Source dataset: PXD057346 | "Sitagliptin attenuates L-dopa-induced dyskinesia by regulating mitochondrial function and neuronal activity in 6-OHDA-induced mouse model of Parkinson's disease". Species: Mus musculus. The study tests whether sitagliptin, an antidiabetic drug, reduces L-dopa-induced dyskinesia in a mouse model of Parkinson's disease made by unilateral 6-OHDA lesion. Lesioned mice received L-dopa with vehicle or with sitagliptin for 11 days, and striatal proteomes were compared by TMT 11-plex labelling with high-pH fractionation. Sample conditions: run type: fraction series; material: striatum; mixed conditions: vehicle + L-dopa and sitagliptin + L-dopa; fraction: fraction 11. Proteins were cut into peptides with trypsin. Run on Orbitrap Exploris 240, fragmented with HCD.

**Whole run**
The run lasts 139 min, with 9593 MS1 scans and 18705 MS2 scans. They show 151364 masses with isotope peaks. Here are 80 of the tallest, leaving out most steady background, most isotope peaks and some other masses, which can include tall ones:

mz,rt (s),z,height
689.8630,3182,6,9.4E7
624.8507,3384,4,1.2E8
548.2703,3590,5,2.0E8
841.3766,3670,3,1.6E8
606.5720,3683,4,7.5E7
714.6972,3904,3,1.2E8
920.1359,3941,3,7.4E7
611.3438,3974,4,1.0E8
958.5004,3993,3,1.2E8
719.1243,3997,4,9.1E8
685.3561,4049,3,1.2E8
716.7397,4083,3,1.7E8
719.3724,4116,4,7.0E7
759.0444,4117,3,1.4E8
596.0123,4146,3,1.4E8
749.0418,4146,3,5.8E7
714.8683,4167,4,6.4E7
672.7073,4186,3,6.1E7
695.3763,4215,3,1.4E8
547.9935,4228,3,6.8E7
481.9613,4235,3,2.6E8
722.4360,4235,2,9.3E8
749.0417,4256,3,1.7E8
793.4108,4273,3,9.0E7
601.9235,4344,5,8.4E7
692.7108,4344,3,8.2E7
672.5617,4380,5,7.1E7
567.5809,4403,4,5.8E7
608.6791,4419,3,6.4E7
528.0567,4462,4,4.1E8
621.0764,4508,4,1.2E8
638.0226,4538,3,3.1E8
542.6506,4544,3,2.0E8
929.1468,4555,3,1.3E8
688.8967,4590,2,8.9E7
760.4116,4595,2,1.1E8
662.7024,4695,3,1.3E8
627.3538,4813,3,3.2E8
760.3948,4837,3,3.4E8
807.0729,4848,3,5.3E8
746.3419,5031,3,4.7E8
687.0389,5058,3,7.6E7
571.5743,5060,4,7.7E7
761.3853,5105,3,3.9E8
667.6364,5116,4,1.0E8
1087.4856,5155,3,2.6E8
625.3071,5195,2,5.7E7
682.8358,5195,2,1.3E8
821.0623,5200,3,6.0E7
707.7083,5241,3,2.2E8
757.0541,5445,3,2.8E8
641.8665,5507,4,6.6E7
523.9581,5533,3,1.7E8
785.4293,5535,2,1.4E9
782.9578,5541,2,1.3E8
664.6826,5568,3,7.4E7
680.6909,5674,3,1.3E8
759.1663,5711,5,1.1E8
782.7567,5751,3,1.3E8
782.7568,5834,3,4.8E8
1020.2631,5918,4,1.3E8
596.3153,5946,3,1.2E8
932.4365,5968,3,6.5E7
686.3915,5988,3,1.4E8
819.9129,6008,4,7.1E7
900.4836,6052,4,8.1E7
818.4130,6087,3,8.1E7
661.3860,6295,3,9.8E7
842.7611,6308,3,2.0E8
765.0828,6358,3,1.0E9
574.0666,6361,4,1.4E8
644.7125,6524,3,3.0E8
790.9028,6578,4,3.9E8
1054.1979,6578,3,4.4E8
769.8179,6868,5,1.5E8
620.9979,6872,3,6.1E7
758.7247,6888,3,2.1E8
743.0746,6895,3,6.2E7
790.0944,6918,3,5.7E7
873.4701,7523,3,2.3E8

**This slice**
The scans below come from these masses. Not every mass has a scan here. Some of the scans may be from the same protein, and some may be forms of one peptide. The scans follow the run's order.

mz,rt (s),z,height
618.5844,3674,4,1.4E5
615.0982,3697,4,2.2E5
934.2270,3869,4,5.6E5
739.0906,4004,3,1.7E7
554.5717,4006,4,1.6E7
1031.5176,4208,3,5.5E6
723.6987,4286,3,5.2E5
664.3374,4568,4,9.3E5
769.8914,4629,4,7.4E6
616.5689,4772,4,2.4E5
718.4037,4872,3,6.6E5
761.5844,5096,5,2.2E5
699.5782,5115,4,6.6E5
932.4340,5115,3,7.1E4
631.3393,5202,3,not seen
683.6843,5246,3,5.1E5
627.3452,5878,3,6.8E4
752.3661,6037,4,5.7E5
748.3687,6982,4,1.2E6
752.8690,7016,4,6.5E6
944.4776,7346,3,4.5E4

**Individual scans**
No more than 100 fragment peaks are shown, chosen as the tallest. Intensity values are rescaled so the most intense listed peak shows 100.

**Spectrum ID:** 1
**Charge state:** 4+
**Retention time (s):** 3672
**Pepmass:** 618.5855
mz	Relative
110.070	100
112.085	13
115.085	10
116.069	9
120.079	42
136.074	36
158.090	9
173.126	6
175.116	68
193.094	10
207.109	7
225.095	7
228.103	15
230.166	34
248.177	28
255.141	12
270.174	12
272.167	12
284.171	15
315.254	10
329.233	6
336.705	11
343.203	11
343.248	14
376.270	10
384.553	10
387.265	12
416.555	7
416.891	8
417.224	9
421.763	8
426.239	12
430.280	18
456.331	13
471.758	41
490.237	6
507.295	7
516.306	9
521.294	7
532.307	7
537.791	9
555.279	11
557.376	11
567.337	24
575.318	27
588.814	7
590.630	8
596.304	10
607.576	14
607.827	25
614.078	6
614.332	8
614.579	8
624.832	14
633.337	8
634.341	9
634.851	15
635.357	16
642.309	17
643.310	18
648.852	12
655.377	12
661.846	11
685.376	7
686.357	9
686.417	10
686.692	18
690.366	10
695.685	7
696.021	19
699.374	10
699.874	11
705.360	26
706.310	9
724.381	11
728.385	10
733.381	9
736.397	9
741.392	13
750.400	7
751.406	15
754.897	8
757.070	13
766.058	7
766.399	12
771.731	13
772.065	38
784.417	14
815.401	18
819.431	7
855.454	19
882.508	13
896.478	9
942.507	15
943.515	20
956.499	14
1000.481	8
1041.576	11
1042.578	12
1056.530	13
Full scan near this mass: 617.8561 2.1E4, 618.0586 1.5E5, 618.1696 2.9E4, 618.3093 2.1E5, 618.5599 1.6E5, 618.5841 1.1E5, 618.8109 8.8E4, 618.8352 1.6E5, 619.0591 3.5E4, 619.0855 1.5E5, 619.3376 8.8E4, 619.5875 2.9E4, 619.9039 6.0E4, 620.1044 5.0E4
Proposed sequence: [TMT6plex]-ILTERGYSFTTTAEREIVR
Probability correct: 99%
Competing matches: -
Peaks accounted for: 112.085 = R-NH3 immonium | 120.079 = F immonium | 136.074 = Y immonium | 158.090 = y1-NH3 | 175.116 = y1 | 230.166 = tag ion | 315.254 = a1 | 336.705 = y5++ | 343.248 = b1 | 387.265 = y3 | 421.763 = b5++ | 456.331 = b2 | 516.306 = y4 | 537.791 = y9++ | 557.376 = b3 | 575.318 = b8++ | 614.078 = precursor-H2O++++ | 614.332 = precursor-H2O++++ isotope | 614.579 = precursor-H2O++++ 2nd isotope | 648.852 = b9++ | 655.377 = y5-NH3 | 661.846 = y11++ | 686.417 = b4 | 690.366 = b10-H2O++ | 695.685 = b16+++ | 699.374 = b10++ | 699.874 = b10++ isotope | 705.360 = y12++ | 733.381 = b17+++ | 766.399 = b18+++ | 784.417 = y6-NH3 | 815.401 = y14++ | 855.454 = y7-NH3 | 882.508 = b6-NH3 | 956.499 = y8-NH3 | 1056.530 = y18-NH3++
Likely interfering peptide: [TMT6plex]-VTHLFDVHSLEQQSEM[Oxidation]APR [z=4] - 272.167 = y2 | 343.203 = y3 | 430.280 = b2 | 490.237 = y4 | 567.337 = b3 | 706.310 = y6 | 942.507 = b6 | 1041.576 = b7

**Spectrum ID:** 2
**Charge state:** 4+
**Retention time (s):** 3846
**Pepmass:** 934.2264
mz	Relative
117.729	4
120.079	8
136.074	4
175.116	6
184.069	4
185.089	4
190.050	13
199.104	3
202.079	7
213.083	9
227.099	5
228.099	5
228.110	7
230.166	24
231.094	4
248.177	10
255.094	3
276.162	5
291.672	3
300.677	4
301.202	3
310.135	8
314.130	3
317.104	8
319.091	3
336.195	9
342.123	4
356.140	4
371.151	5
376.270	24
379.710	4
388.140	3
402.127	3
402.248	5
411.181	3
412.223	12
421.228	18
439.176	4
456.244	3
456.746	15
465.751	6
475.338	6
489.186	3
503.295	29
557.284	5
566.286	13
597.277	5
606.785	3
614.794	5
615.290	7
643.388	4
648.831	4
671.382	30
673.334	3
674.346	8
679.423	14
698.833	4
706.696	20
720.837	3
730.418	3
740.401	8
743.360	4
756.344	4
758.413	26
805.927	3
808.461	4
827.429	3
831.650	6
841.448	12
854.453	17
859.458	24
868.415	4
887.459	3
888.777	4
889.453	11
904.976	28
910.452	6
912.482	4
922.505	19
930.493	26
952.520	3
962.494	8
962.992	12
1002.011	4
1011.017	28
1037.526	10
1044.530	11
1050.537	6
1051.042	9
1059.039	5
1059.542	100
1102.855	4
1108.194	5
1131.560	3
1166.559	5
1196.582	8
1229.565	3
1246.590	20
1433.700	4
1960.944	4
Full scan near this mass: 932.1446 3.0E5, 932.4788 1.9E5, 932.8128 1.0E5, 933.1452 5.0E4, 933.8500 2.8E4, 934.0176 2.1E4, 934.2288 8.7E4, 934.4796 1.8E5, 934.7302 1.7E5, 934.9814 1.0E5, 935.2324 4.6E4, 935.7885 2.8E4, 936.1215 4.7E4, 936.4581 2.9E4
Proposed sequence: [TMT6plex]-ATTPASTANSDVSAIPPDTPSK[TMT6plex]EDNEGFVK[TMT6plex]
Probability correct: 99%
Competing matches: -
Peaks accounted for: 120.079 = F immonium | 184.069 = NS-H2O internal | 185.089 = PS internal | 199.104 = TP internal | 202.079 = NS internal | 213.083 = PD internal | 230.166 = tag ion | 301.202 = b1 | 310.135 = PPD internal | 314.130 = PDT internal | 317.104 = NSD internal | 376.270 = y1 | 388.140 = ANSD internal | 402.248 = b2 | 411.181 = PPDT internal | 475.338 = y2 | 503.295 = b3 | 643.388 = a5 | 671.382 = b5 | 674.346 = y14+++ | 679.423 = y4 | 706.696 = y15+++ | 730.418 = a6 | 740.401 = b6-H2O | 758.413 = b6 | 805.927 = y10++ | 808.461 = y5 | 841.448 = b7-H2O | 854.453 = y11++ | 859.458 = b7 | 904.976 = y12++ | 912.482 = b8-H2O | 922.505 = y6 | 930.493 = b8 | 962.494 = y13++ | 962.992 = y13++ isotope | 1002.011 = y14-H2O++ | 1011.017 = y14++ | 1037.526 = y7 | 1044.530 = b9 | 1050.537 = y15-H2O++ | 1051.042 = y15-H2O++ isotope | 1059.542 = y15++ | 1131.560 = b10 | 1229.565 = b11-NH3 | 1246.590 = b11

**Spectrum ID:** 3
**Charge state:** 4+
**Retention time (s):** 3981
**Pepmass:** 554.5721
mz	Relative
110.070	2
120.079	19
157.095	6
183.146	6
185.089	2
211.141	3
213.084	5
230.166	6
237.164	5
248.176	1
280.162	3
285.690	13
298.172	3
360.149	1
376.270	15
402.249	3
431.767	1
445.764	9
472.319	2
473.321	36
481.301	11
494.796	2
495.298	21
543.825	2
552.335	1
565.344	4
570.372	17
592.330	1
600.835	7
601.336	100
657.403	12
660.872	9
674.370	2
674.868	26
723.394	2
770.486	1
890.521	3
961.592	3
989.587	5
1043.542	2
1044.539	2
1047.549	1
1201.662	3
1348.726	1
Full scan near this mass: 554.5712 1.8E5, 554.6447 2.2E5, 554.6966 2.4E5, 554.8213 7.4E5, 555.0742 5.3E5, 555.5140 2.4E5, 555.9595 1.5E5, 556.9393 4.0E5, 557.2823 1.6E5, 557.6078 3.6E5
Proposed sequence: [TMT6plex]-SK[TMT6plex]ESVPDFPLSPPK[TMT6plex]
Probability correct: 99%
Competing matches: -
Peaks accounted for: 120.079 = F immonium | 157.095 = SP-CO internal | 183.146 = PL-CO internal | 185.089 = SP internal | 211.141 = PL internal | 213.084 = PD internal | 230.166 = tag ion | 237.164 = y2++ | 280.162 = PLS-H2O internal | 285.690 = y3++ | 298.172 = PLS internal | 360.149 = PDF internal | 376.270 = y1 | 402.249 = b3++ | 445.764 = b4++ | 473.321 = y2 | 495.298 = b5++ | 543.825 = b6++ | 570.372 = y3 | 592.330 = b7-H2O++ | 601.336 = b7++ | 657.403 = y4 | 674.868 = b8++ | 723.394 = b9++ | 770.486 = y5 | 890.521 = b4 | 961.592 = a5 | 989.587 = b5 | 1201.662 = b7 | 1348.726 = b8

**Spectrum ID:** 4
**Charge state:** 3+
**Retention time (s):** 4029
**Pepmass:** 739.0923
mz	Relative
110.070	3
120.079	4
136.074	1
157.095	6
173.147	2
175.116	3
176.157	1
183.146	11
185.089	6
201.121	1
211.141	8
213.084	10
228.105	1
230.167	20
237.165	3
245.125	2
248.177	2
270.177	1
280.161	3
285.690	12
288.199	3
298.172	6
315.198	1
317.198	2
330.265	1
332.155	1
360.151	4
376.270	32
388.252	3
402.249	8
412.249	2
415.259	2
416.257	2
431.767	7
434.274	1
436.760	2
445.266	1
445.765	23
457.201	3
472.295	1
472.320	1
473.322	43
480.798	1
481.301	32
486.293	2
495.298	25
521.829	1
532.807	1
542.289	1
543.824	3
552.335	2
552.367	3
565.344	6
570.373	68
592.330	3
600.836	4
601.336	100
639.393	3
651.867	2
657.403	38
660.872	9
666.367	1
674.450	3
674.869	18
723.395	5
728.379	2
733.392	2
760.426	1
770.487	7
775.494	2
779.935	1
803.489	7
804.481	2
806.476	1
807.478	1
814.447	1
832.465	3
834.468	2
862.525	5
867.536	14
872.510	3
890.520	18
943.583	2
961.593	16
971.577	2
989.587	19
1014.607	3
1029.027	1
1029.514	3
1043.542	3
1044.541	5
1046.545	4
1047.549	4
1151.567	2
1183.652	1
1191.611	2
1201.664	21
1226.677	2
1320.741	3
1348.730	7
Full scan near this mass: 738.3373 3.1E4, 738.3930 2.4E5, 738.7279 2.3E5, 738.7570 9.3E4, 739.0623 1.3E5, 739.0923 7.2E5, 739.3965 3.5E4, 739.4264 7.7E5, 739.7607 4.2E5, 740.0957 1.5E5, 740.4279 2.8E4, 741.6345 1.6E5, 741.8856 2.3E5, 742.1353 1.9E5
Same neutral mass as scan 3, at another charge. The peaks in common include scan 3's b9++, y1, y2, y2++, y3, y3++, y4 and y5.
Proposed sequence: [TMT6plex]-SK[TMT6plex]ESVPDFPLSPPK[TMT6plex]
Probability correct: 99%
Competing matches: -
Peaks accounted for: 120.079 = F immonium | 157.095 = SP-CO internal | 183.146 = PL-CO internal | 185.089 = SP internal | 201.121 = LS internal | 211.141 = PL internal | 213.084 = PD internal | 230.167 = tag ion | 237.165 = y2++ | 245.125 = FP internal | 280.161 = PLS-H2O internal | 285.690 = y3++ | 298.172 = PLS internal | 317.198 = b1 | 360.151 = PDF internal | 376.270 = y1 | 402.249 = b3++ | 434.274 = y6++ | 436.760 = b4-H2O++ | 445.765 = b4++ | 457.201 = PDFP internal | 473.322 = y2 | 486.293 = b5-H2O++ | 495.298 = b5++ | 543.824 = b6++ | 570.373 = y3 | 592.330 = b7-H2O++ | 601.336 = b7++ | 639.393 = y4-H2O | 657.403 = y4 | 674.450 = b2 | 674.869 = b8++ | 723.395 = b9++ | 770.487 = y5 | 775.494 = a3 | 779.935 = b10++ | 803.489 = b3 | 814.447 = b11-H2O++ | 862.525 = a4 | 867.536 = y6 | 872.510 = b4-H2O | 890.520 = b4 | 961.593 = a5 | 971.577 = b5-H2O | 989.587 = b5 | 1014.607 = y7 | 1183.652 = b7-H2O | 1201.664 = b7 | 1226.677 = y9 | 1320.741 = a8 | 1348.730 = b8

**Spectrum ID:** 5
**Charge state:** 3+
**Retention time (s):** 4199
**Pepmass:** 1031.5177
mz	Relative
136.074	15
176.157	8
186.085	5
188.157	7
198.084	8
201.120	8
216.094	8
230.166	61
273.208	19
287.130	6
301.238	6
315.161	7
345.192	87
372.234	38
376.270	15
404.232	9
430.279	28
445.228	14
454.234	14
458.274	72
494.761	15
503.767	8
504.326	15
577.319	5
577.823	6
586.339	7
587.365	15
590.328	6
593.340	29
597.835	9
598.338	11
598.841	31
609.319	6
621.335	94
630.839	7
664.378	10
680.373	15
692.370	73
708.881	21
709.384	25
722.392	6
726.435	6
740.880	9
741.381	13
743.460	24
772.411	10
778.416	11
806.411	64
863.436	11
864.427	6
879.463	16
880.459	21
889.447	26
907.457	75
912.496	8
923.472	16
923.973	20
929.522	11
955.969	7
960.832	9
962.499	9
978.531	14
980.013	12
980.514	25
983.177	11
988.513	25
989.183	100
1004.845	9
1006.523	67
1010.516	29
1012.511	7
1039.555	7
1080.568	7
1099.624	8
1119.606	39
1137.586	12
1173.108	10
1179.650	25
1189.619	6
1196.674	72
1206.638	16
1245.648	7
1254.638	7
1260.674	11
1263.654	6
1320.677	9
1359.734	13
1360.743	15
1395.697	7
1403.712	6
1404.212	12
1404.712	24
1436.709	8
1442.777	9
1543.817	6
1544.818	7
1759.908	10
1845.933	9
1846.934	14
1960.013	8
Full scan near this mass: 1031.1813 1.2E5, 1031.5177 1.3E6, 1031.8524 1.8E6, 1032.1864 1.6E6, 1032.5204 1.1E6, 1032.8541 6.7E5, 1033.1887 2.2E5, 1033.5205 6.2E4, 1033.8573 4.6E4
Proposed sequence: [TMT6plex]-DLYANTVLSGGTTM[Oxidation]YPGIADRM[Oxidation]QK[TMT6plex]
Probability correct: 50%
Competing matches: [TMT6plex]-DLYANTVLSGGTTM[Oxidation]YPGLADRM[Oxidation]QK[TMT6plex] [50%]
The sequence fits with Ile and with Leu.
Peaks accounted for, assuming the first: 136.074 = Y immonium | 186.085 = AN internal | 198.084 = NT-H2O internal | 201.120 = TV internal | 216.094 = NT internal | 230.166 = tag ion | 287.130 = ANT internal | 315.161 = NTV internal | 345.192 = b1 | 372.234 = y4-CH4SO++ | 376.270 = y1 | 404.232 = y4++ | 430.279 = a2 | 458.274 = b2 | 504.326 = y2 | 587.365 = y3-CH4SO | 593.340 = a3 | 598.841 = y9-CH4SO++ | 621.335 = b3 | 630.839 = y9++ | 664.378 = a4 | 692.370 = b4 | 743.460 = y4-CH4SO | 778.416 = a5 | 806.411 = b5 | 879.463 = a6 | 889.447 = b6-H2O | 907.457 = b6 | 929.522 = y6-CH4SO | 978.531 = a7 | 988.513 = b7-H2O | 1006.523 = b7 | 1099.624 = y8-CH4SO | 1119.606 = b8 | 1189.619 = b9-NH3 | 1196.674 = y9-CH4SO | 1206.638 = b9 | 1245.648 = b10-H2O | 1260.674 = y9 | 1263.654 = b10 | 1320.677 = b11 | 1359.734 = y10-CH4SO | 1360.743 = y10-CH4SO isotope | 1403.712 = b12-H2O

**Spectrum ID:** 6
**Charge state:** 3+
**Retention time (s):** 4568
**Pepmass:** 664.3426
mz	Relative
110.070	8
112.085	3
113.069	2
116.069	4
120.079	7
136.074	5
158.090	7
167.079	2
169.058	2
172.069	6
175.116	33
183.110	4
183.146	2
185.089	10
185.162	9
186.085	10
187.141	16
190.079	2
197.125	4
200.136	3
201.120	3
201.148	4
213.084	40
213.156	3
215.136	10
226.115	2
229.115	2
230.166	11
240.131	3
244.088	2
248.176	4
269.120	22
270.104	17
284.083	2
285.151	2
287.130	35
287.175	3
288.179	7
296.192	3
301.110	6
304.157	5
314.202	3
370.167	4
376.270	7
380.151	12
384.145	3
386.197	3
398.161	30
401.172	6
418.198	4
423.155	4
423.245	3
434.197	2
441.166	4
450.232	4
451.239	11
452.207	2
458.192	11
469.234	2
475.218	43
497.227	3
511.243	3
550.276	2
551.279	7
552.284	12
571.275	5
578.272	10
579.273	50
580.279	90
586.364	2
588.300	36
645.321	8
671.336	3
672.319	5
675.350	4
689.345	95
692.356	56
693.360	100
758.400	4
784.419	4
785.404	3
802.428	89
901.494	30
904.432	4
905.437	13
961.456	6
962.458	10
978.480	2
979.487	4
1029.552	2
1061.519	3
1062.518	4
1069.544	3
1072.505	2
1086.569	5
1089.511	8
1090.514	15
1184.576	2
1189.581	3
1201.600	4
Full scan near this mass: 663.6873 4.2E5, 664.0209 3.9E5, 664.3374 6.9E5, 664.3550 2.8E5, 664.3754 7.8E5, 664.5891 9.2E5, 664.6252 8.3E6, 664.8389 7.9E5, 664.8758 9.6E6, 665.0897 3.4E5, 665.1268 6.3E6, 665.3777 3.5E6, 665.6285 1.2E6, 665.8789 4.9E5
Proposed sequence: [TMT6plex]-GYELPDGQVITIGNER via the M+1 peak
Probability correct: 99%
Competing matches: -
Peaks accounted for: 112.085 = R-NH3 immonium | 136.074 = Y immonium | 158.090 = y1-NH3 | 175.116 = y1 | 230.166 = tag ion | 270.104 = PDG internal | 285.151 = GQV internal | 287.130 = y2-NH3 | 296.192 = VIT-H2O internal | 301.110 = DGQ internal | 304.157 = y2 | 314.202 = VIT internal | 386.197 = TIGN internal | 398.161 = PDGQ internal | 401.172 = y3-NH3 | 418.198 = y3 | 458.192 = y4-NH3 | 475.218 = y4 | 497.227 = PDGQV internal | 571.275 = y5-NH3 | 588.300 = y5 | 671.336 = y6-H2O | 672.319 = y6-NH3 | 689.345 = y6 | 784.419 = y7-H2O | 785.404 = y7-NH3 | 802.428 = y7 | 901.494 = y8 | 1029.552 = y9 | 1069.544 = y10-NH3 | 1072.505 = b8-NH3 | 1086.569 = y10 | 1184.576 = y11-NH3 | 1201.600 = y11

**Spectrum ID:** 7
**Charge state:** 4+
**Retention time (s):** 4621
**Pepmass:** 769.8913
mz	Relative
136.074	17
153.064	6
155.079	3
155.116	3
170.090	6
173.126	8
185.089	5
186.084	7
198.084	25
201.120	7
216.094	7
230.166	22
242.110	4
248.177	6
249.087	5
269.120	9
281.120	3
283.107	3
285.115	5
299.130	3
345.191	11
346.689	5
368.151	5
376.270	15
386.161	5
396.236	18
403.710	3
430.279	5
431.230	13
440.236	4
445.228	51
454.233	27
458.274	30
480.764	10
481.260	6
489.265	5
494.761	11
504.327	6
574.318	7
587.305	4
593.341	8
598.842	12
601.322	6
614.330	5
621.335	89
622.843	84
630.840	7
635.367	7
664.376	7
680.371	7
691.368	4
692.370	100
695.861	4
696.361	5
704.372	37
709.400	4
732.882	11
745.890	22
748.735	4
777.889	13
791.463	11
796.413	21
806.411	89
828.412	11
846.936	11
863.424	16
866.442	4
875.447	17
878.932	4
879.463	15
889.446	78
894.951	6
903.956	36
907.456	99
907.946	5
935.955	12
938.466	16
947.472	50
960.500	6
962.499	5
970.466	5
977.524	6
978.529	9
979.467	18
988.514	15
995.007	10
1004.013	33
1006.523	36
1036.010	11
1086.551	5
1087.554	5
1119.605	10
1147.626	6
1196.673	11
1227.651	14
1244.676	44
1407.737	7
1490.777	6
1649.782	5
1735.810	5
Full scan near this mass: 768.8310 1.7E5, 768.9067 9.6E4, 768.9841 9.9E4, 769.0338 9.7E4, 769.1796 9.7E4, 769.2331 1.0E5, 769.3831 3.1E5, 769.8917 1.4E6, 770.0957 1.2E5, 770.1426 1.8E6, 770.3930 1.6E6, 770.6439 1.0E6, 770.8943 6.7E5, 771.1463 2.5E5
Proposed sequence: [TMT6plex]-DLYANTVLSGGTTM[Oxidation]YPGIADRMQK[TMT6plex]
Probability correct: 50%
Competing matches: [TMT6plex]-DLYANTVLSGGTTM[Oxidation]YPGLADRMQK[TMT6plex] [50%]
The sequence fits with Ile and with Leu.
Peaks accounted for, assuming the first: 136.074 = Y immonium | 155.079 = PG internal | 173.126 = TV-CO internal | 186.084 = AN internal | 198.084 = NT-H2O internal | 201.120 = TV internal | 216.094 = NT internal | 230.166 = tag ion | 249.087 = TM[Oxidation] internal | 345.191 = b1 | 376.270 = y1 | 396.236 = y4++ | 430.279 = a2 | 458.274 = b2 | 489.265 = y6++ | 504.327 = y2 | 574.318 = y8++ | 593.341 = a3 | 614.330 = y9-NH3++ | 621.335 = b3 | 622.843 = y9++ | 635.367 = y3 | 664.376 = a4 | 692.370 = b4 | 695.861 = y10-NH3++ | 696.361 = y10-NH3++ isotope | 704.372 = y10++ | 745.890 = y11-CH4SO++ | 777.889 = y11++ | 791.463 = y4 | 796.413 = y12-CH4SO++ | 806.411 = b5 | 828.412 = y12++ | 846.936 = y13-CH4SO++ | 878.932 = y13++ | 879.463 = a6 | 889.446 = b6-H2O | 903.956 = y15-CH4SO++ | 907.456 = b6 | 935.955 = y15++ | 947.472 = y16-CH4SO++ | 960.500 = y6-NH3 | 970.466 = y16-H2O++ | 977.524 = y6 | 978.529 = a7 | 979.467 = y16++ | 988.514 = b7-H2O | 1004.013 = y17-CH4SO++ | 1006.523 = b7 | 1036.010 = y17++ | 1119.605 = b8 | 1147.626 = y8 | 1227.651 = y9-NH3 | 1244.676 = y9 | 1407.737 = y10 | 1490.777 = y11-CH4SO

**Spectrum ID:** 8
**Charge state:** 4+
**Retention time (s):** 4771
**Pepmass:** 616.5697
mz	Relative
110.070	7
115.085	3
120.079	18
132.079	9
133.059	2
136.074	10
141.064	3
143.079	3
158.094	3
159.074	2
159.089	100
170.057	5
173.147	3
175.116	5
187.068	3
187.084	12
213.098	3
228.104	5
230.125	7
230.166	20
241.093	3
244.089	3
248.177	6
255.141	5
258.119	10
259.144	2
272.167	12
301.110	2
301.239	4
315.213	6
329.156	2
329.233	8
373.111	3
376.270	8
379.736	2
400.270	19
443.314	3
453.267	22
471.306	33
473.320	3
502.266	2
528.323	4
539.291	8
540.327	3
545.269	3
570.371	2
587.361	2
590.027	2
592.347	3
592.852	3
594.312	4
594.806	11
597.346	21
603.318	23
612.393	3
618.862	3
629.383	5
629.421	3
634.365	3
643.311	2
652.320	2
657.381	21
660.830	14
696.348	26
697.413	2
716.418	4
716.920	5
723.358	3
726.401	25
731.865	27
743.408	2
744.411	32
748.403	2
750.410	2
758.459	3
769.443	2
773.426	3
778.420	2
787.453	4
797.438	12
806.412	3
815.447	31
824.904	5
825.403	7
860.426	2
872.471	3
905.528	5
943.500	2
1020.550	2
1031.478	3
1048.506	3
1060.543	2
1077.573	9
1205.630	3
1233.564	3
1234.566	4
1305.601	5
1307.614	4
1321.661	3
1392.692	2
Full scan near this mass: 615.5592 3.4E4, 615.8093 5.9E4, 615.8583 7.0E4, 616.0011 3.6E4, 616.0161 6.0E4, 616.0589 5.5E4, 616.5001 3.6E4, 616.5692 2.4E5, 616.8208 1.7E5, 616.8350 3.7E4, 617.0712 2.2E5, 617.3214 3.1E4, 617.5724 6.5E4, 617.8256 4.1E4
Proposed sequence: [TMT6plex]-VAAWSAWAADQGDFEK[TMT6plex]PR
Probability correct: 99%
Competing matches: -
Peaks accounted for: 115.085 = AA-CO internal | 120.079 = F immonium | 141.064 = SA-H2O internal | 143.079 = AA internal | 159.074 = SA internal | 159.089 = W immonium | 175.116 = y1 | 187.068 = AD internal | 230.125 = AW-CO internal | 230.166 = tag ion | 244.089 = DQ internal | 255.141 = y2-NH3 | 258.119 = AW internal | 272.167 = y2 | 301.110 = DQG internal | 301.239 = a1 | 315.213 = y3++ | 329.156 = AAW internal | 329.233 = b1 | 379.736 = y4++ | 400.270 = b2 | 443.314 = a3 | 453.267 = y5++ | 471.306 = b3 | 502.266 = y6-NH3++ | 539.291 = y7++ | 594.312 = y8-H2O++ | 594.806 = y8-NH3++ | 603.318 = y8++ | 612.393 = y3-NH3 | 629.383 = a4 | 629.421 = y3 | 634.365 = FEK[TMT6plex] internal | 652.320 = y9-NH3++ | 657.381 = b4 | 660.830 = y9++ | 696.348 = y10++ | 716.418 = a5 | 723.358 = y11-NH3++ | 726.401 = b5-H2O | 731.865 = y11++ | 744.411 = b5 | 758.459 = y4 | 787.453 = a6 | 797.438 = b6-H2O | 815.447 = b6 | 824.904 = y12++ | 825.403 = y12++ isotope | 860.426 = y13++ | 905.528 = y5 | 1020.550 = y6 | 1060.543 = y7-NH3 | 1077.573 = y7 | 1205.630 = y8

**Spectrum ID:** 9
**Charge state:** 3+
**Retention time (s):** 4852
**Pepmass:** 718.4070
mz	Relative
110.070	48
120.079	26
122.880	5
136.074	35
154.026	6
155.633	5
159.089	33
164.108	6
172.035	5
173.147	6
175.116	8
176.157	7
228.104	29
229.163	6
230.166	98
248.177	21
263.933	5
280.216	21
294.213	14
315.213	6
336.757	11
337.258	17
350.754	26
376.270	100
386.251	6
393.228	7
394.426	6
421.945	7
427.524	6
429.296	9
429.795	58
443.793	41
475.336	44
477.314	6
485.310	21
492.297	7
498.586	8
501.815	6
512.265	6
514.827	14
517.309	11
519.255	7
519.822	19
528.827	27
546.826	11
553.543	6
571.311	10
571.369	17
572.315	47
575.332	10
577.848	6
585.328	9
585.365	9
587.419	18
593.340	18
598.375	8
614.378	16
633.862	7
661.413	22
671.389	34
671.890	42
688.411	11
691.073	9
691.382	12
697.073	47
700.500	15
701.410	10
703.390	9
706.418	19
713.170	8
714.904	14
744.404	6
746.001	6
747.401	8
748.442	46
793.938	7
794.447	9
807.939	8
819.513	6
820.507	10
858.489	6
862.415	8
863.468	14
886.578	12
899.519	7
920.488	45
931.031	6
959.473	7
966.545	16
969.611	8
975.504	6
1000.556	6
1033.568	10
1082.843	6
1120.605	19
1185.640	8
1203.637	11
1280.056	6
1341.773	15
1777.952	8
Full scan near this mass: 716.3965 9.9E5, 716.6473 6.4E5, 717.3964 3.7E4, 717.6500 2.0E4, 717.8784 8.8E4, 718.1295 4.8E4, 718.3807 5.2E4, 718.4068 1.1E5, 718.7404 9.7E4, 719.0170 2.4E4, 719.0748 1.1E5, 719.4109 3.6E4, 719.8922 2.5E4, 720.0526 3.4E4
Proposed sequence: [TMT6plex]-K[TMT6plex]LWM[Oxidation]SLGDSWVK[TMT6plex]
Probability correct: 99%
Competing matches: -
Peaks accounted for: 159.089 = W immonium | 230.166 = tag ion | 294.213 = b1++ | 350.754 = b2++ | 376.270 = y1 | 443.793 = b3++ | 475.336 = y2 | 517.309 = b4++ | 587.419 = b1 | 661.413 = y3 | 697.073 = precursor-CH4SO+++ | 700.500 = b2 | 703.390 = b8++ | 748.442 = y4 | 863.468 = y5 | 886.578 = b3 | 920.488 = y6 | 969.611 = b4-CH4SO | 1033.568 = y7 | 1120.605 = y8 | 1203.637 = y9-CH4SO | 1341.773 = b8-CH4SO | 1777.952 = b11

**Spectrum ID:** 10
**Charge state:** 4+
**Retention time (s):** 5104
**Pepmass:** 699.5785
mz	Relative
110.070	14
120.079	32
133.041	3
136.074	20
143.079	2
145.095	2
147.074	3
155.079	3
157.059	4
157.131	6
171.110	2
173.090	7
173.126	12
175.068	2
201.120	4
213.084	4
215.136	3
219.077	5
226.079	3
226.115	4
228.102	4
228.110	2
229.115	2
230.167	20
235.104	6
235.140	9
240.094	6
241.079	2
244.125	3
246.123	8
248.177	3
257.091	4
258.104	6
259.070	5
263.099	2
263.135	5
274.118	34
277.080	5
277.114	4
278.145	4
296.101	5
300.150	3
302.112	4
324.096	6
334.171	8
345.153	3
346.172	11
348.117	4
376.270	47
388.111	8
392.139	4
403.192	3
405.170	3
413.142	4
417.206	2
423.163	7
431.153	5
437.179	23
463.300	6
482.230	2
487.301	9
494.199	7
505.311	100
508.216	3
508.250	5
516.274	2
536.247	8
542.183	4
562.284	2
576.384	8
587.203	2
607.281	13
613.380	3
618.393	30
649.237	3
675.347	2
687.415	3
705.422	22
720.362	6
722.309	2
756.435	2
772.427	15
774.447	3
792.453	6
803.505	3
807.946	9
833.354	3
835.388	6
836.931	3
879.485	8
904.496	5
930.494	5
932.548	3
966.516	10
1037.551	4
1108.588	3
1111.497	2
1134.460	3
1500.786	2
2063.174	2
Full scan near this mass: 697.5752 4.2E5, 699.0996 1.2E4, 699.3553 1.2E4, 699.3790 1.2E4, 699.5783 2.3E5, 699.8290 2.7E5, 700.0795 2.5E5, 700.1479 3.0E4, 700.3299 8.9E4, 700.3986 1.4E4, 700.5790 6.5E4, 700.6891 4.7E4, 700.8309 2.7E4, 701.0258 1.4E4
Proposed sequence: LC[Carbamidomethyl]YVALDFEQEM[Oxidation]ATAASSSSLEK[TMT6plex]
Probability correct: 99%
Competing matches: -
Peaks accounted for: 120.079 = F immonium | 133.041 = C(cam) immonium | 136.074 = Y immonium | 143.079 = AA internal | 145.095 = AT-CO internal | 147.074 = SS-CO internal | 155.079 = AT-H2O internal | 157.059 = SS-H2O internal | 171.110 = VA internal | 173.090 = AT internal | 173.126 = SL-CO internal | 175.068 = SS internal | 201.120 = SL internal | 219.077 = M[Oxidation]A internal | 226.115 = ATA-H2O internal | 229.115 = LD internal | 230.167 = tag ion | 235.104 = DF-CO internal | 235.140 = YV-CO internal | 240.094 = EQ-H2O internal | 244.125 = ATA internal | 246.123 = a2 | 258.104 = EQ internal | 259.070 = EM[Oxidation]-H2O internal | 263.099 = DF internal | 263.135 = YV internal | 274.118 = b2 | 277.080 = EM[Oxidation] internal | 277.114 = FE internal | 296.101 = C[Carbamidomethyl]Y-CO internal | 300.150 = ALD internal | 324.096 = C[Carbamidomethyl]Y internal | 334.171 = YVA internal | 348.117 = EM[Oxidation]A internal | 376.270 = y1 | 392.139 = DFE internal | 405.170 = FEQ internal | 423.163 = C[Carbamidomethyl]YV internal | 437.179 = b3 | 487.301 = y2-H2O | 494.199 = C[Carbamidomethyl]YVA internal | 505.311 = y2 | 508.250 = a4 | 536.247 = b4 | 607.281 = b5 | 618.393 = y3 | 687.415 = y4-H2O | 705.422 = y4 | 720.362 = b6 | 774.447 = y5-H2O | 792.453 = y5 | 835.388 = b7 | 879.485 = y6 | 966.516 = y7 | 1037.551 = y8 | 1108.588 = y9 | 1111.497 = b9

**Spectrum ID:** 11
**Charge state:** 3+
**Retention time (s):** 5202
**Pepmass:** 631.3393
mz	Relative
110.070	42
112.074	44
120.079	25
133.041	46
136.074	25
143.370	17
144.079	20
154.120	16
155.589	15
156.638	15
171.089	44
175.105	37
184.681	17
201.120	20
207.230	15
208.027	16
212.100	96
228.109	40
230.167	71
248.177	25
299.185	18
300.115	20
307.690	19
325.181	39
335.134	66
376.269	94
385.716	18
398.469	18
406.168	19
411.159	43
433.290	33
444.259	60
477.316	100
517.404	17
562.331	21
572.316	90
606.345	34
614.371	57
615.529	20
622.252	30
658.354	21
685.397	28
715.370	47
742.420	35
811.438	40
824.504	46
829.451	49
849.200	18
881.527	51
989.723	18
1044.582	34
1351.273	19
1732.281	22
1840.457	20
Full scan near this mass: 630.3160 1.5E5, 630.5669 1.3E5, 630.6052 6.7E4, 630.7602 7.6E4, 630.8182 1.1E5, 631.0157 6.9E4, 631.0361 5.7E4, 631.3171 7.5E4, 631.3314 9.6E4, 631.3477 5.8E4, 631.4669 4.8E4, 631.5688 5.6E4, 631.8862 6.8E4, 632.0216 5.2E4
Proposed sequence: no peptide assigned

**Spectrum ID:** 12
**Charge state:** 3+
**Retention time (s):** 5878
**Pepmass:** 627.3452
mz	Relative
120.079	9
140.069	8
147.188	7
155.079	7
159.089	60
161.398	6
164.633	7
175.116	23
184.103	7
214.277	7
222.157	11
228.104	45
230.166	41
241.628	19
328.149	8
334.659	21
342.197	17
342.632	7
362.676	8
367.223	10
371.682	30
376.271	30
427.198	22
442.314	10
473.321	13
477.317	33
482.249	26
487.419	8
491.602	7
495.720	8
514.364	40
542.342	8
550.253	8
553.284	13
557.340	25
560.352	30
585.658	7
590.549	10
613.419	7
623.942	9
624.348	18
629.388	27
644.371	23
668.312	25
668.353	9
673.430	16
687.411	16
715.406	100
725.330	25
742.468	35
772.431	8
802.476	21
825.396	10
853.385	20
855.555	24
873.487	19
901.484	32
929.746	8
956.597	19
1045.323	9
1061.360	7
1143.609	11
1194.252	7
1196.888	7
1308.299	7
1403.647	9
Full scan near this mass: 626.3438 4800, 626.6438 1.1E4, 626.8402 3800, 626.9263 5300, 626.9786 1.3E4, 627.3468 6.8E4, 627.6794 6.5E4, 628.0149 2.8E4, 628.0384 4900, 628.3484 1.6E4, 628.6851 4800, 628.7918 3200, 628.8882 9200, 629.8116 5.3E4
Proposed sequence: [TMT6plex]-LVDSAWLEIM[Oxidation]TK[TMT6plex]
Probability correct: 90%
Competing matches: -
Peaks accounted for: 159.089 = W immonium | 230.166 = tag ion | 376.271 = y1 | 442.314 = b2 | 477.317 = y2 | 557.340 = b3 | 560.352 = y3-CH4SO | 624.348 = y3 | 644.371 = b4 | 673.430 = y4-CH4SO | 687.411 = a5 | 715.406 = b5 | 802.476 = y5-CH4SO | 873.487 = a6 | 901.484 = b6 | 1143.609 = b8

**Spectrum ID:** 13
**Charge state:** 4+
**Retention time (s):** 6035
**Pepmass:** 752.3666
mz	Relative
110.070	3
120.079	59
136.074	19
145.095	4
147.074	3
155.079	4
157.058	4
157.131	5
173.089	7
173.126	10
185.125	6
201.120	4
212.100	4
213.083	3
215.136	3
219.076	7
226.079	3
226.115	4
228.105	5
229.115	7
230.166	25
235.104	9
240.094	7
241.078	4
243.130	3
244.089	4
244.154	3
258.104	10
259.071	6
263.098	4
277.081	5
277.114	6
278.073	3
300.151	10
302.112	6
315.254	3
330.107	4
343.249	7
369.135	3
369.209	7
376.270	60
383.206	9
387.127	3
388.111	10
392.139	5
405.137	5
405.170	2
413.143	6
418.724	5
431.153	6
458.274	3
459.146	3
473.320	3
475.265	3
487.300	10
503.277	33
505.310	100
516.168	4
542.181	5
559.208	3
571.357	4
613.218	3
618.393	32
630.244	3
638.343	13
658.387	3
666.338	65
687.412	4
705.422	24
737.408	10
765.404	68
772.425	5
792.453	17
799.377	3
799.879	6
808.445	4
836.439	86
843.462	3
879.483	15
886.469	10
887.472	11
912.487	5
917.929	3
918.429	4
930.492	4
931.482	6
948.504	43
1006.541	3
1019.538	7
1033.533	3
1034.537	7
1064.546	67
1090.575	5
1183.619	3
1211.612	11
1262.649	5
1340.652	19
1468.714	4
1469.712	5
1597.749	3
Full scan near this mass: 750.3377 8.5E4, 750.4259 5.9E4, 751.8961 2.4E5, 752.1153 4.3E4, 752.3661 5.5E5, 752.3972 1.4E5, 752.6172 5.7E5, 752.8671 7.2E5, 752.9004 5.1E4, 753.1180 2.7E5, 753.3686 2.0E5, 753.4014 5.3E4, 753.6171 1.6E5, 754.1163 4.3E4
Against scan 10, the neutral mass is about 211.15 Da heavier. Shared peaks include that scan's y1, y2, y3, y4, y5 and y6.
Proposed sequence: [TMT6plex]-LC[Carbamidomethyl]YVALDFEQEM[Oxidation]ATAAS[Dehydrated]SSSLEK[TMT6plex]
Probability correct: 85%
Competing matches: something unlisted [15%]
Peaks accounted for: 120.079 = F immonium | 136.074 = Y immonium | 145.095 = AT-CO internal | 155.079 = AT-H2O internal | 157.058 = S[Dehydrated]S internal | 157.131 = AL-CO internal | 173.089 = AT internal | 173.126 = SL-CO internal | 185.125 = AL internal | 201.120 = SL internal | 212.100 = AAS[Dehydrated] internal | 215.136 = LE-CO internal | 219.076 = M[Oxidation]A internal | 226.079 = S[Dehydrated]SS-H2O internal | 229.115 = LD internal | 230.166 = tag ion | 235.104 = DF-CO internal | 240.094 = EQ-H2O internal | 243.130 = LE internal | 244.089 = S[Dehydrated]SS internal | 244.154 = y2-H2O++ | 258.104 = EQ internal | 259.071 = EM[Oxidation]-H2O internal | 263.098 = DF internal | 277.081 = EM[Oxidation] internal | 277.114 = FE internal | 300.151 = ALD internal | 315.254 = a1 | 343.249 = b1 | 376.270 = y1 | 387.127 = QEM[Oxidation]-H2O internal | 392.139 = DFE internal | 405.137 = QEM[Oxidation] internal | 405.170 = FEQ internal | 487.300 = y2-H2O | 503.277 = b2 | 505.310 = y2 | 618.393 = y3 | 638.343 = a3 | 666.338 = b3 | 687.412 = y4-H2O | 705.422 = y4 | 737.408 = a4 | 765.404 = b4 | 792.453 = y5 | 808.445 = a5 | 836.439 = b5 | 879.483 = y6 | 930.492 = y7-H2O | 931.482 = y7-NH3 | 948.504 = y7 | 1019.538 = y8 | 1064.546 = b7 | 1090.575 = y9 | 1183.619 = a8 | 1211.612 = b8 | 1262.649 = y11 | 1340.652 = b9 | 1468.714 = b10 | 1469.712 = b10 isotope | 1597.749 = b11

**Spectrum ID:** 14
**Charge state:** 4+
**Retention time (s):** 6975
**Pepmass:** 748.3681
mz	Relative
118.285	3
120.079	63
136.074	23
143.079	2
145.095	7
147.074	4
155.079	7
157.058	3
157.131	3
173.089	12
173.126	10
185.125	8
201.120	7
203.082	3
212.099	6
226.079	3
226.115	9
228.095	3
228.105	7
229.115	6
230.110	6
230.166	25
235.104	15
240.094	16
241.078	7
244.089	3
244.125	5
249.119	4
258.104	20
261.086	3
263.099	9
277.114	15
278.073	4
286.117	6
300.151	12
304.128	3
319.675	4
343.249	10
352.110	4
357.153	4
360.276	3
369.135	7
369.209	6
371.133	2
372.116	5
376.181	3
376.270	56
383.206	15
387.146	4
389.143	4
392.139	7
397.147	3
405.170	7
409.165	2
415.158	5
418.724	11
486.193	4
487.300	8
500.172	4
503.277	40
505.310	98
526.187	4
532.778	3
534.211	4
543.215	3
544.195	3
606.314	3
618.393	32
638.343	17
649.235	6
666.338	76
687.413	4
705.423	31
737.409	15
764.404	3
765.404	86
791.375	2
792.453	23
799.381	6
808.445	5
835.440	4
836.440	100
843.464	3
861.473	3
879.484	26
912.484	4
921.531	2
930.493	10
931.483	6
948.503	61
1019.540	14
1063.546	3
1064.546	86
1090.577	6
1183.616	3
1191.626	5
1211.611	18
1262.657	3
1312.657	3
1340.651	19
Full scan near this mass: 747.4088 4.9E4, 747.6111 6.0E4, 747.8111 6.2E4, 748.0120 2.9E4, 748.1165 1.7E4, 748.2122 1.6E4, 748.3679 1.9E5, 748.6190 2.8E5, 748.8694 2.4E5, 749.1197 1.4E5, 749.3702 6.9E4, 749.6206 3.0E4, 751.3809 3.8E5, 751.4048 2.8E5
Against scan 13, this peptide measures about 15.99 Da lighter. The peaks in common include scan 13's y3, y4, y5, y6, y7, y8, y9 and y11.
Proposed sequence: [TMT6plex]-LC[Carbamidomethyl]YVALDFEQEMATAAS[Dehydrated]SSSLEK[TMT6plex]
Probability correct: 75%
Competing matches: [TMT6plex]-LC[Carbamidomethyl]YVALDFEQEMATAASS[Dehydrated]SSLEK[TMT6plex] [15%]
The fragments leave the site open.
Peaks accounted for, assuming the first: 120.079 = F immonium | 136.074 = Y immonium | 143.079 = AA internal | 145.095 = AT-CO internal | 155.079 = AT-H2O internal | 157.058 = S[Dehydrated]S internal | 157.131 = AL-CO internal | 173.089 = AT internal | 173.126 = SL-CO internal | 185.125 = AL internal | 201.120 = SL internal | 203.082 = MA internal | 212.099 = AAS[Dehydrated] internal | 226.079 = S[Dehydrated]SS-H2O internal | 226.115 = ATA-H2O internal | 228.095 = AS[Dehydrated]S internal | 229.115 = LD internal | 230.110 = EQ-CO internal | 230.166 = tag ion | 235.104 = DF-CO internal | 240.094 = EQ-H2O internal | 244.089 = S[Dehydrated]SS internal | 244.125 = ATA internal | 249.119 = FE-CO internal | 258.104 = EQ internal | 261.086 = EM internal | 263.099 = DF internal | 277.114 = FE internal | 286.117 = MAT-H2O internal | 300.151 = ALD internal | 304.128 = MAT internal | 343.249 = b1 | 369.135 = EQE-H2O internal | 371.133 = QEM-H2O internal | 376.181 = LDF internal | 376.270 = y1 | 387.146 = EQE internal | 389.143 = QEM internal | 392.139 = DFE internal | 405.170 = FEQ internal | 487.300 = y2-H2O | 503.277 = b2 | 505.310 = y2 | 534.211 = FEQE internal | 618.393 = y3 | 638.343 = a3 | 666.338 = b3 | 687.413 = y4-H2O | 705.423 = y4 | 737.409 = a4 | 765.404 = b4 | 792.453 = y5 | 808.445 = a5 | 836.440 = b5 | 861.473 = y6-H2O | 879.484 = y6 | 930.493 = y7-H2O | 931.483 = y7-NH3 | 948.503 = y7 | 1019.540 = y8 | 1064.546 = b7 | 1090.577 = y9 | 1183.616 = a8 | 1191.626 = y10 | 1211.611 = b8 | 1262.657 = y11 | 1312.657 = a9 | 1340.651 = b9

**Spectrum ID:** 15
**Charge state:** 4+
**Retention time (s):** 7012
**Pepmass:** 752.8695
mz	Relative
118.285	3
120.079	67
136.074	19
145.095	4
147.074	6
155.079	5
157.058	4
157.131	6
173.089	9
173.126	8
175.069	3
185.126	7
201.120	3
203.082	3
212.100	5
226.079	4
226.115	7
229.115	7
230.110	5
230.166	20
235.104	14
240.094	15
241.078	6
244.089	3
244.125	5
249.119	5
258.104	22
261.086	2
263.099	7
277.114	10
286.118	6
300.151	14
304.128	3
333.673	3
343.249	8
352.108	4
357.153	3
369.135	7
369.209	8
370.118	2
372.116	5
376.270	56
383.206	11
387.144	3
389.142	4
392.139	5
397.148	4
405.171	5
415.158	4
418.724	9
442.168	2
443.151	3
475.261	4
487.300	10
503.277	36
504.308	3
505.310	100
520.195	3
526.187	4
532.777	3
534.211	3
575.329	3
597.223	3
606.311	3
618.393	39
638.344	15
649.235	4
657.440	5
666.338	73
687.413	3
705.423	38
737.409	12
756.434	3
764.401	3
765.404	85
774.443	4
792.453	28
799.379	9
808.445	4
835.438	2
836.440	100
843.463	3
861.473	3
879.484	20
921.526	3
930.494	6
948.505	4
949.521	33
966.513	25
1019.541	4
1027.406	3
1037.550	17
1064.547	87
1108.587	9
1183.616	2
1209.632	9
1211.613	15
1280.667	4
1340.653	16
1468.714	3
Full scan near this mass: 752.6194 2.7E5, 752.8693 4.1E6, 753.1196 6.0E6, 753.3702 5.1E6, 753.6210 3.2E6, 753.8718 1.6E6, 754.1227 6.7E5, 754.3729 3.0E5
Compared with scan 10, this peptide measures about 213.16 Da heavier. Recurring here: that scan's y2, y3, y4, y5, y6, y7, y8 and y9.
Proposed sequence: [TMT6plex]-LC[Carbamidomethyl]YVALDFEQEMATAASSSSLEK[TMT6plex]
Probability correct: 99%
Competing matches: -
Peaks accounted for: 120.079 = F immonium | 136.074 = Y immonium | 145.095 = AT-CO internal | 147.074 = SS-CO internal | 155.079 = AT-H2O internal | 157.058 = SS-H2O internal | 157.131 = AL-CO internal | 173.089 = AT internal | 173.126 = SL-CO internal | 175.069 = SS internal | 185.126 = AL internal | 201.120 = SL internal | 203.082 = MA internal | 212.100 = AAS-H2O internal | 226.115 = ATA-H2O internal | 229.115 = LD internal | 230.110 = AAS internal | 230.166 = tag ion | 235.104 = DF-CO internal | 240.094 = EQ-H2O internal | 244.125 = ATA internal | 249.119 = FE-CO internal | 258.104 = EQ internal | 261.086 = EM internal | 263.099 = DF internal | 277.114 = FE internal | 286.118 = MAT-H2O internal | 300.151 = ALD internal | 304.128 = MAT internal | 343.249 = b1 | 369.135 = EQE-H2O internal | 376.270 = y1 | 387.144 = EQE internal | 389.142 = QEM internal | 392.139 = DFE internal | 405.171 = FEQ internal | 487.300 = y2-H2O | 503.277 = b2 | 505.310 = y2 | 520.195 = DFEQ internal | 534.211 = FEQE internal | 618.393 = y3 | 638.344 = a3 | 666.338 = b3 | 687.413 = y4-H2O | 705.423 = y4 | 737.409 = a4 | 765.404 = b4 | 774.443 = y5-H2O | 792.453 = y5 | 808.445 = a5 | 836.440 = b5 | 861.473 = y6-H2O | 879.484 = y6 | 921.526 = a6 | 948.505 = y7-H2O | 949.521 = b6 | 966.513 = y7 | 1019.541 = y8-H2O | 1037.550 = y8 | 1064.547 = b7 | 1108.587 = y9 | 1183.616 = a8 | 1209.632 = y10 | 1211.613 = b8 | 1280.667 = y11 | 1340.653 = b9 | 1468.714 = b10

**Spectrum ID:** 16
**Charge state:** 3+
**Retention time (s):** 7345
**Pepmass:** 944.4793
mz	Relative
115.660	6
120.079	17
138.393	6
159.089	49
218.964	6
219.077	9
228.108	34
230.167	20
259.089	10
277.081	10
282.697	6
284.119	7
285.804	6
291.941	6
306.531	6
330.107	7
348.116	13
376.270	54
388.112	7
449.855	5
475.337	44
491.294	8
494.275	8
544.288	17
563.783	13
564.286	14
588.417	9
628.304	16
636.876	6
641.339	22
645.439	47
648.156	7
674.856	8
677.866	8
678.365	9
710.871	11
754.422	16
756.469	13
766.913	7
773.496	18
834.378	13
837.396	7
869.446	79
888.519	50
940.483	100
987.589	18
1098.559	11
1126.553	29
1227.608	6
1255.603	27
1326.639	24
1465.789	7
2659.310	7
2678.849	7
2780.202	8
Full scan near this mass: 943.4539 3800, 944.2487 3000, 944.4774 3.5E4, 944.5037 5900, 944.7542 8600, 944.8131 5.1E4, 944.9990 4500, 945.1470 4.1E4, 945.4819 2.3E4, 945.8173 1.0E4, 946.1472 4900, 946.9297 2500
Proposed sequence: [TMT6plex]-YTFLDAWEAM[Oxidation]EELVDQGLVK[TMT6plex]
Probability correct: 99%
Competing matches: -
Peaks accounted for: 120.079 = F immonium | 159.089 = W immonium | 219.077 = AM[Oxidation] internal | 230.167 = tag ion | 259.089 = EE internal | 277.081 = M[Oxidation]E internal | 330.107 = EAM[Oxidation]-H2O internal | 348.116 = EAM[Oxidation] internal | 376.270 = y1 | 475.337 = y2 | 494.275 = b2 | 588.417 = y3 | 641.339 = b3 | 645.439 = y4 | 754.422 = b4 | 756.469 = y5-NH3 | 773.496 = y5 | 869.446 = b5 | 888.519 = y6 | 940.483 = b6 | 987.589 = y7 | 1098.559 = a7 | 1126.553 = b7 | 1227.608 = a8 | 1255.603 = b8 | 1326.639 = b9

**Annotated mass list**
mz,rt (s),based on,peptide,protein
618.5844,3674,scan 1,[TMT6plex]-ILTERGYSFTTTAEREIVR,Actg1 (or a close relative)
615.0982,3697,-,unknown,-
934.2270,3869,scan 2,[TMT6plex]-ATTPASTANSDVSAIPPDTPSK[TMT6plex]EDNEGFVK[TMT6plex],Spag9
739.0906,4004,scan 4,[TMT6plex]-SK[TMT6plex]ESVPDFPLSPPK[TMT6plex],Stmn1
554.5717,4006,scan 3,[TMT6plex]-SK[TMT6plex]ESVPDFPLSPPK[TMT6plex],Stmn1
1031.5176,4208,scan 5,[TMT6plex]-DLYANTVLSGGTTM[Oxidation]YPGIADRM[Oxidation]QK[TMT6plex] (I or L uncertain),Actg1 (or a close relative)
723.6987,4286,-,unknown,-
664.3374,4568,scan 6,[TMT6plex]-GYELPDGQVITIGNER via the M+1 peak,a variant or close relative of Actg1
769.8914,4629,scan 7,[TMT6plex]-DLYANTVLSGGTTM[Oxidation]YPGIADRMQK[TMT6plex] (I or L uncertain),Actg1 (or a close relative)
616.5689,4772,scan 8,[TMT6plex]-VAAWSAWAADQGDFEK[TMT6plex]PR,Eps8
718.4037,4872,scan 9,[TMT6plex]-K[TMT6plex]LWM[Oxidation]SLGDSWVK[TMT6plex],Eps8
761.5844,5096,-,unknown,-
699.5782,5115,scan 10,LC[Carbamidomethyl]YVALDFEQEM[Oxidation]ATAASSSSLEK[TMT6plex],Actg1 (or a close relative)
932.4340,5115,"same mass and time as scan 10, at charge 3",LC[Carbamidomethyl]YVALDFEQEM[Oxidation]ATAASSSSLEK[TMT6plex],Actg1 (or a close relative)
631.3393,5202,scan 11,unknown,-
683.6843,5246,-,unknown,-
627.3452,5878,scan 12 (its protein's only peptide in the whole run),[TMT6plex]-LVDSAWLEIM[Oxidation]TK[TMT6plex],Baz1b (rests on one peptide)
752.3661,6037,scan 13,[TMT6plex]-LC[Carbamidomethyl]YVALDFEQEM[Oxidation]ATAAS[Dehydrated]SSSLEK[TMT6plex],Actg1 (or a close relative)
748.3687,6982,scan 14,[TMT6plex]-LC[Carbamidomethyl]YVALDFEQEMATAAS[Dehydrated]SSSLEK[TMT6plex] (site uncertain),Actg1 (or a close relative)
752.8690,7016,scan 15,[TMT6plex]-LC[Carbamidomethyl]YVALDFEQEMATAASSSSLEK[TMT6plex],Actg1 (or a close relative)
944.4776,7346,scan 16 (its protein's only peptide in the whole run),[TMT6plex]-YTFLDAWEAM[Oxidation]EELVDQGLVK[TMT6plex],Akr1b10 (rests on one peptide)

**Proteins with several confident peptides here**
- Scans 1, 5, 6, 7, 10, 13, 14 and 15: 4 peptides of Actin, cytoplasmic 2 (Actg1, P63260) or of its close relatives.
- Scans 8 and 9: 2 peptides of Epidermal growth factor receptor kinase substrate 8 (Eps8, Q08509). These scans cover residues 233-250 and 404-415 of its 821 residues.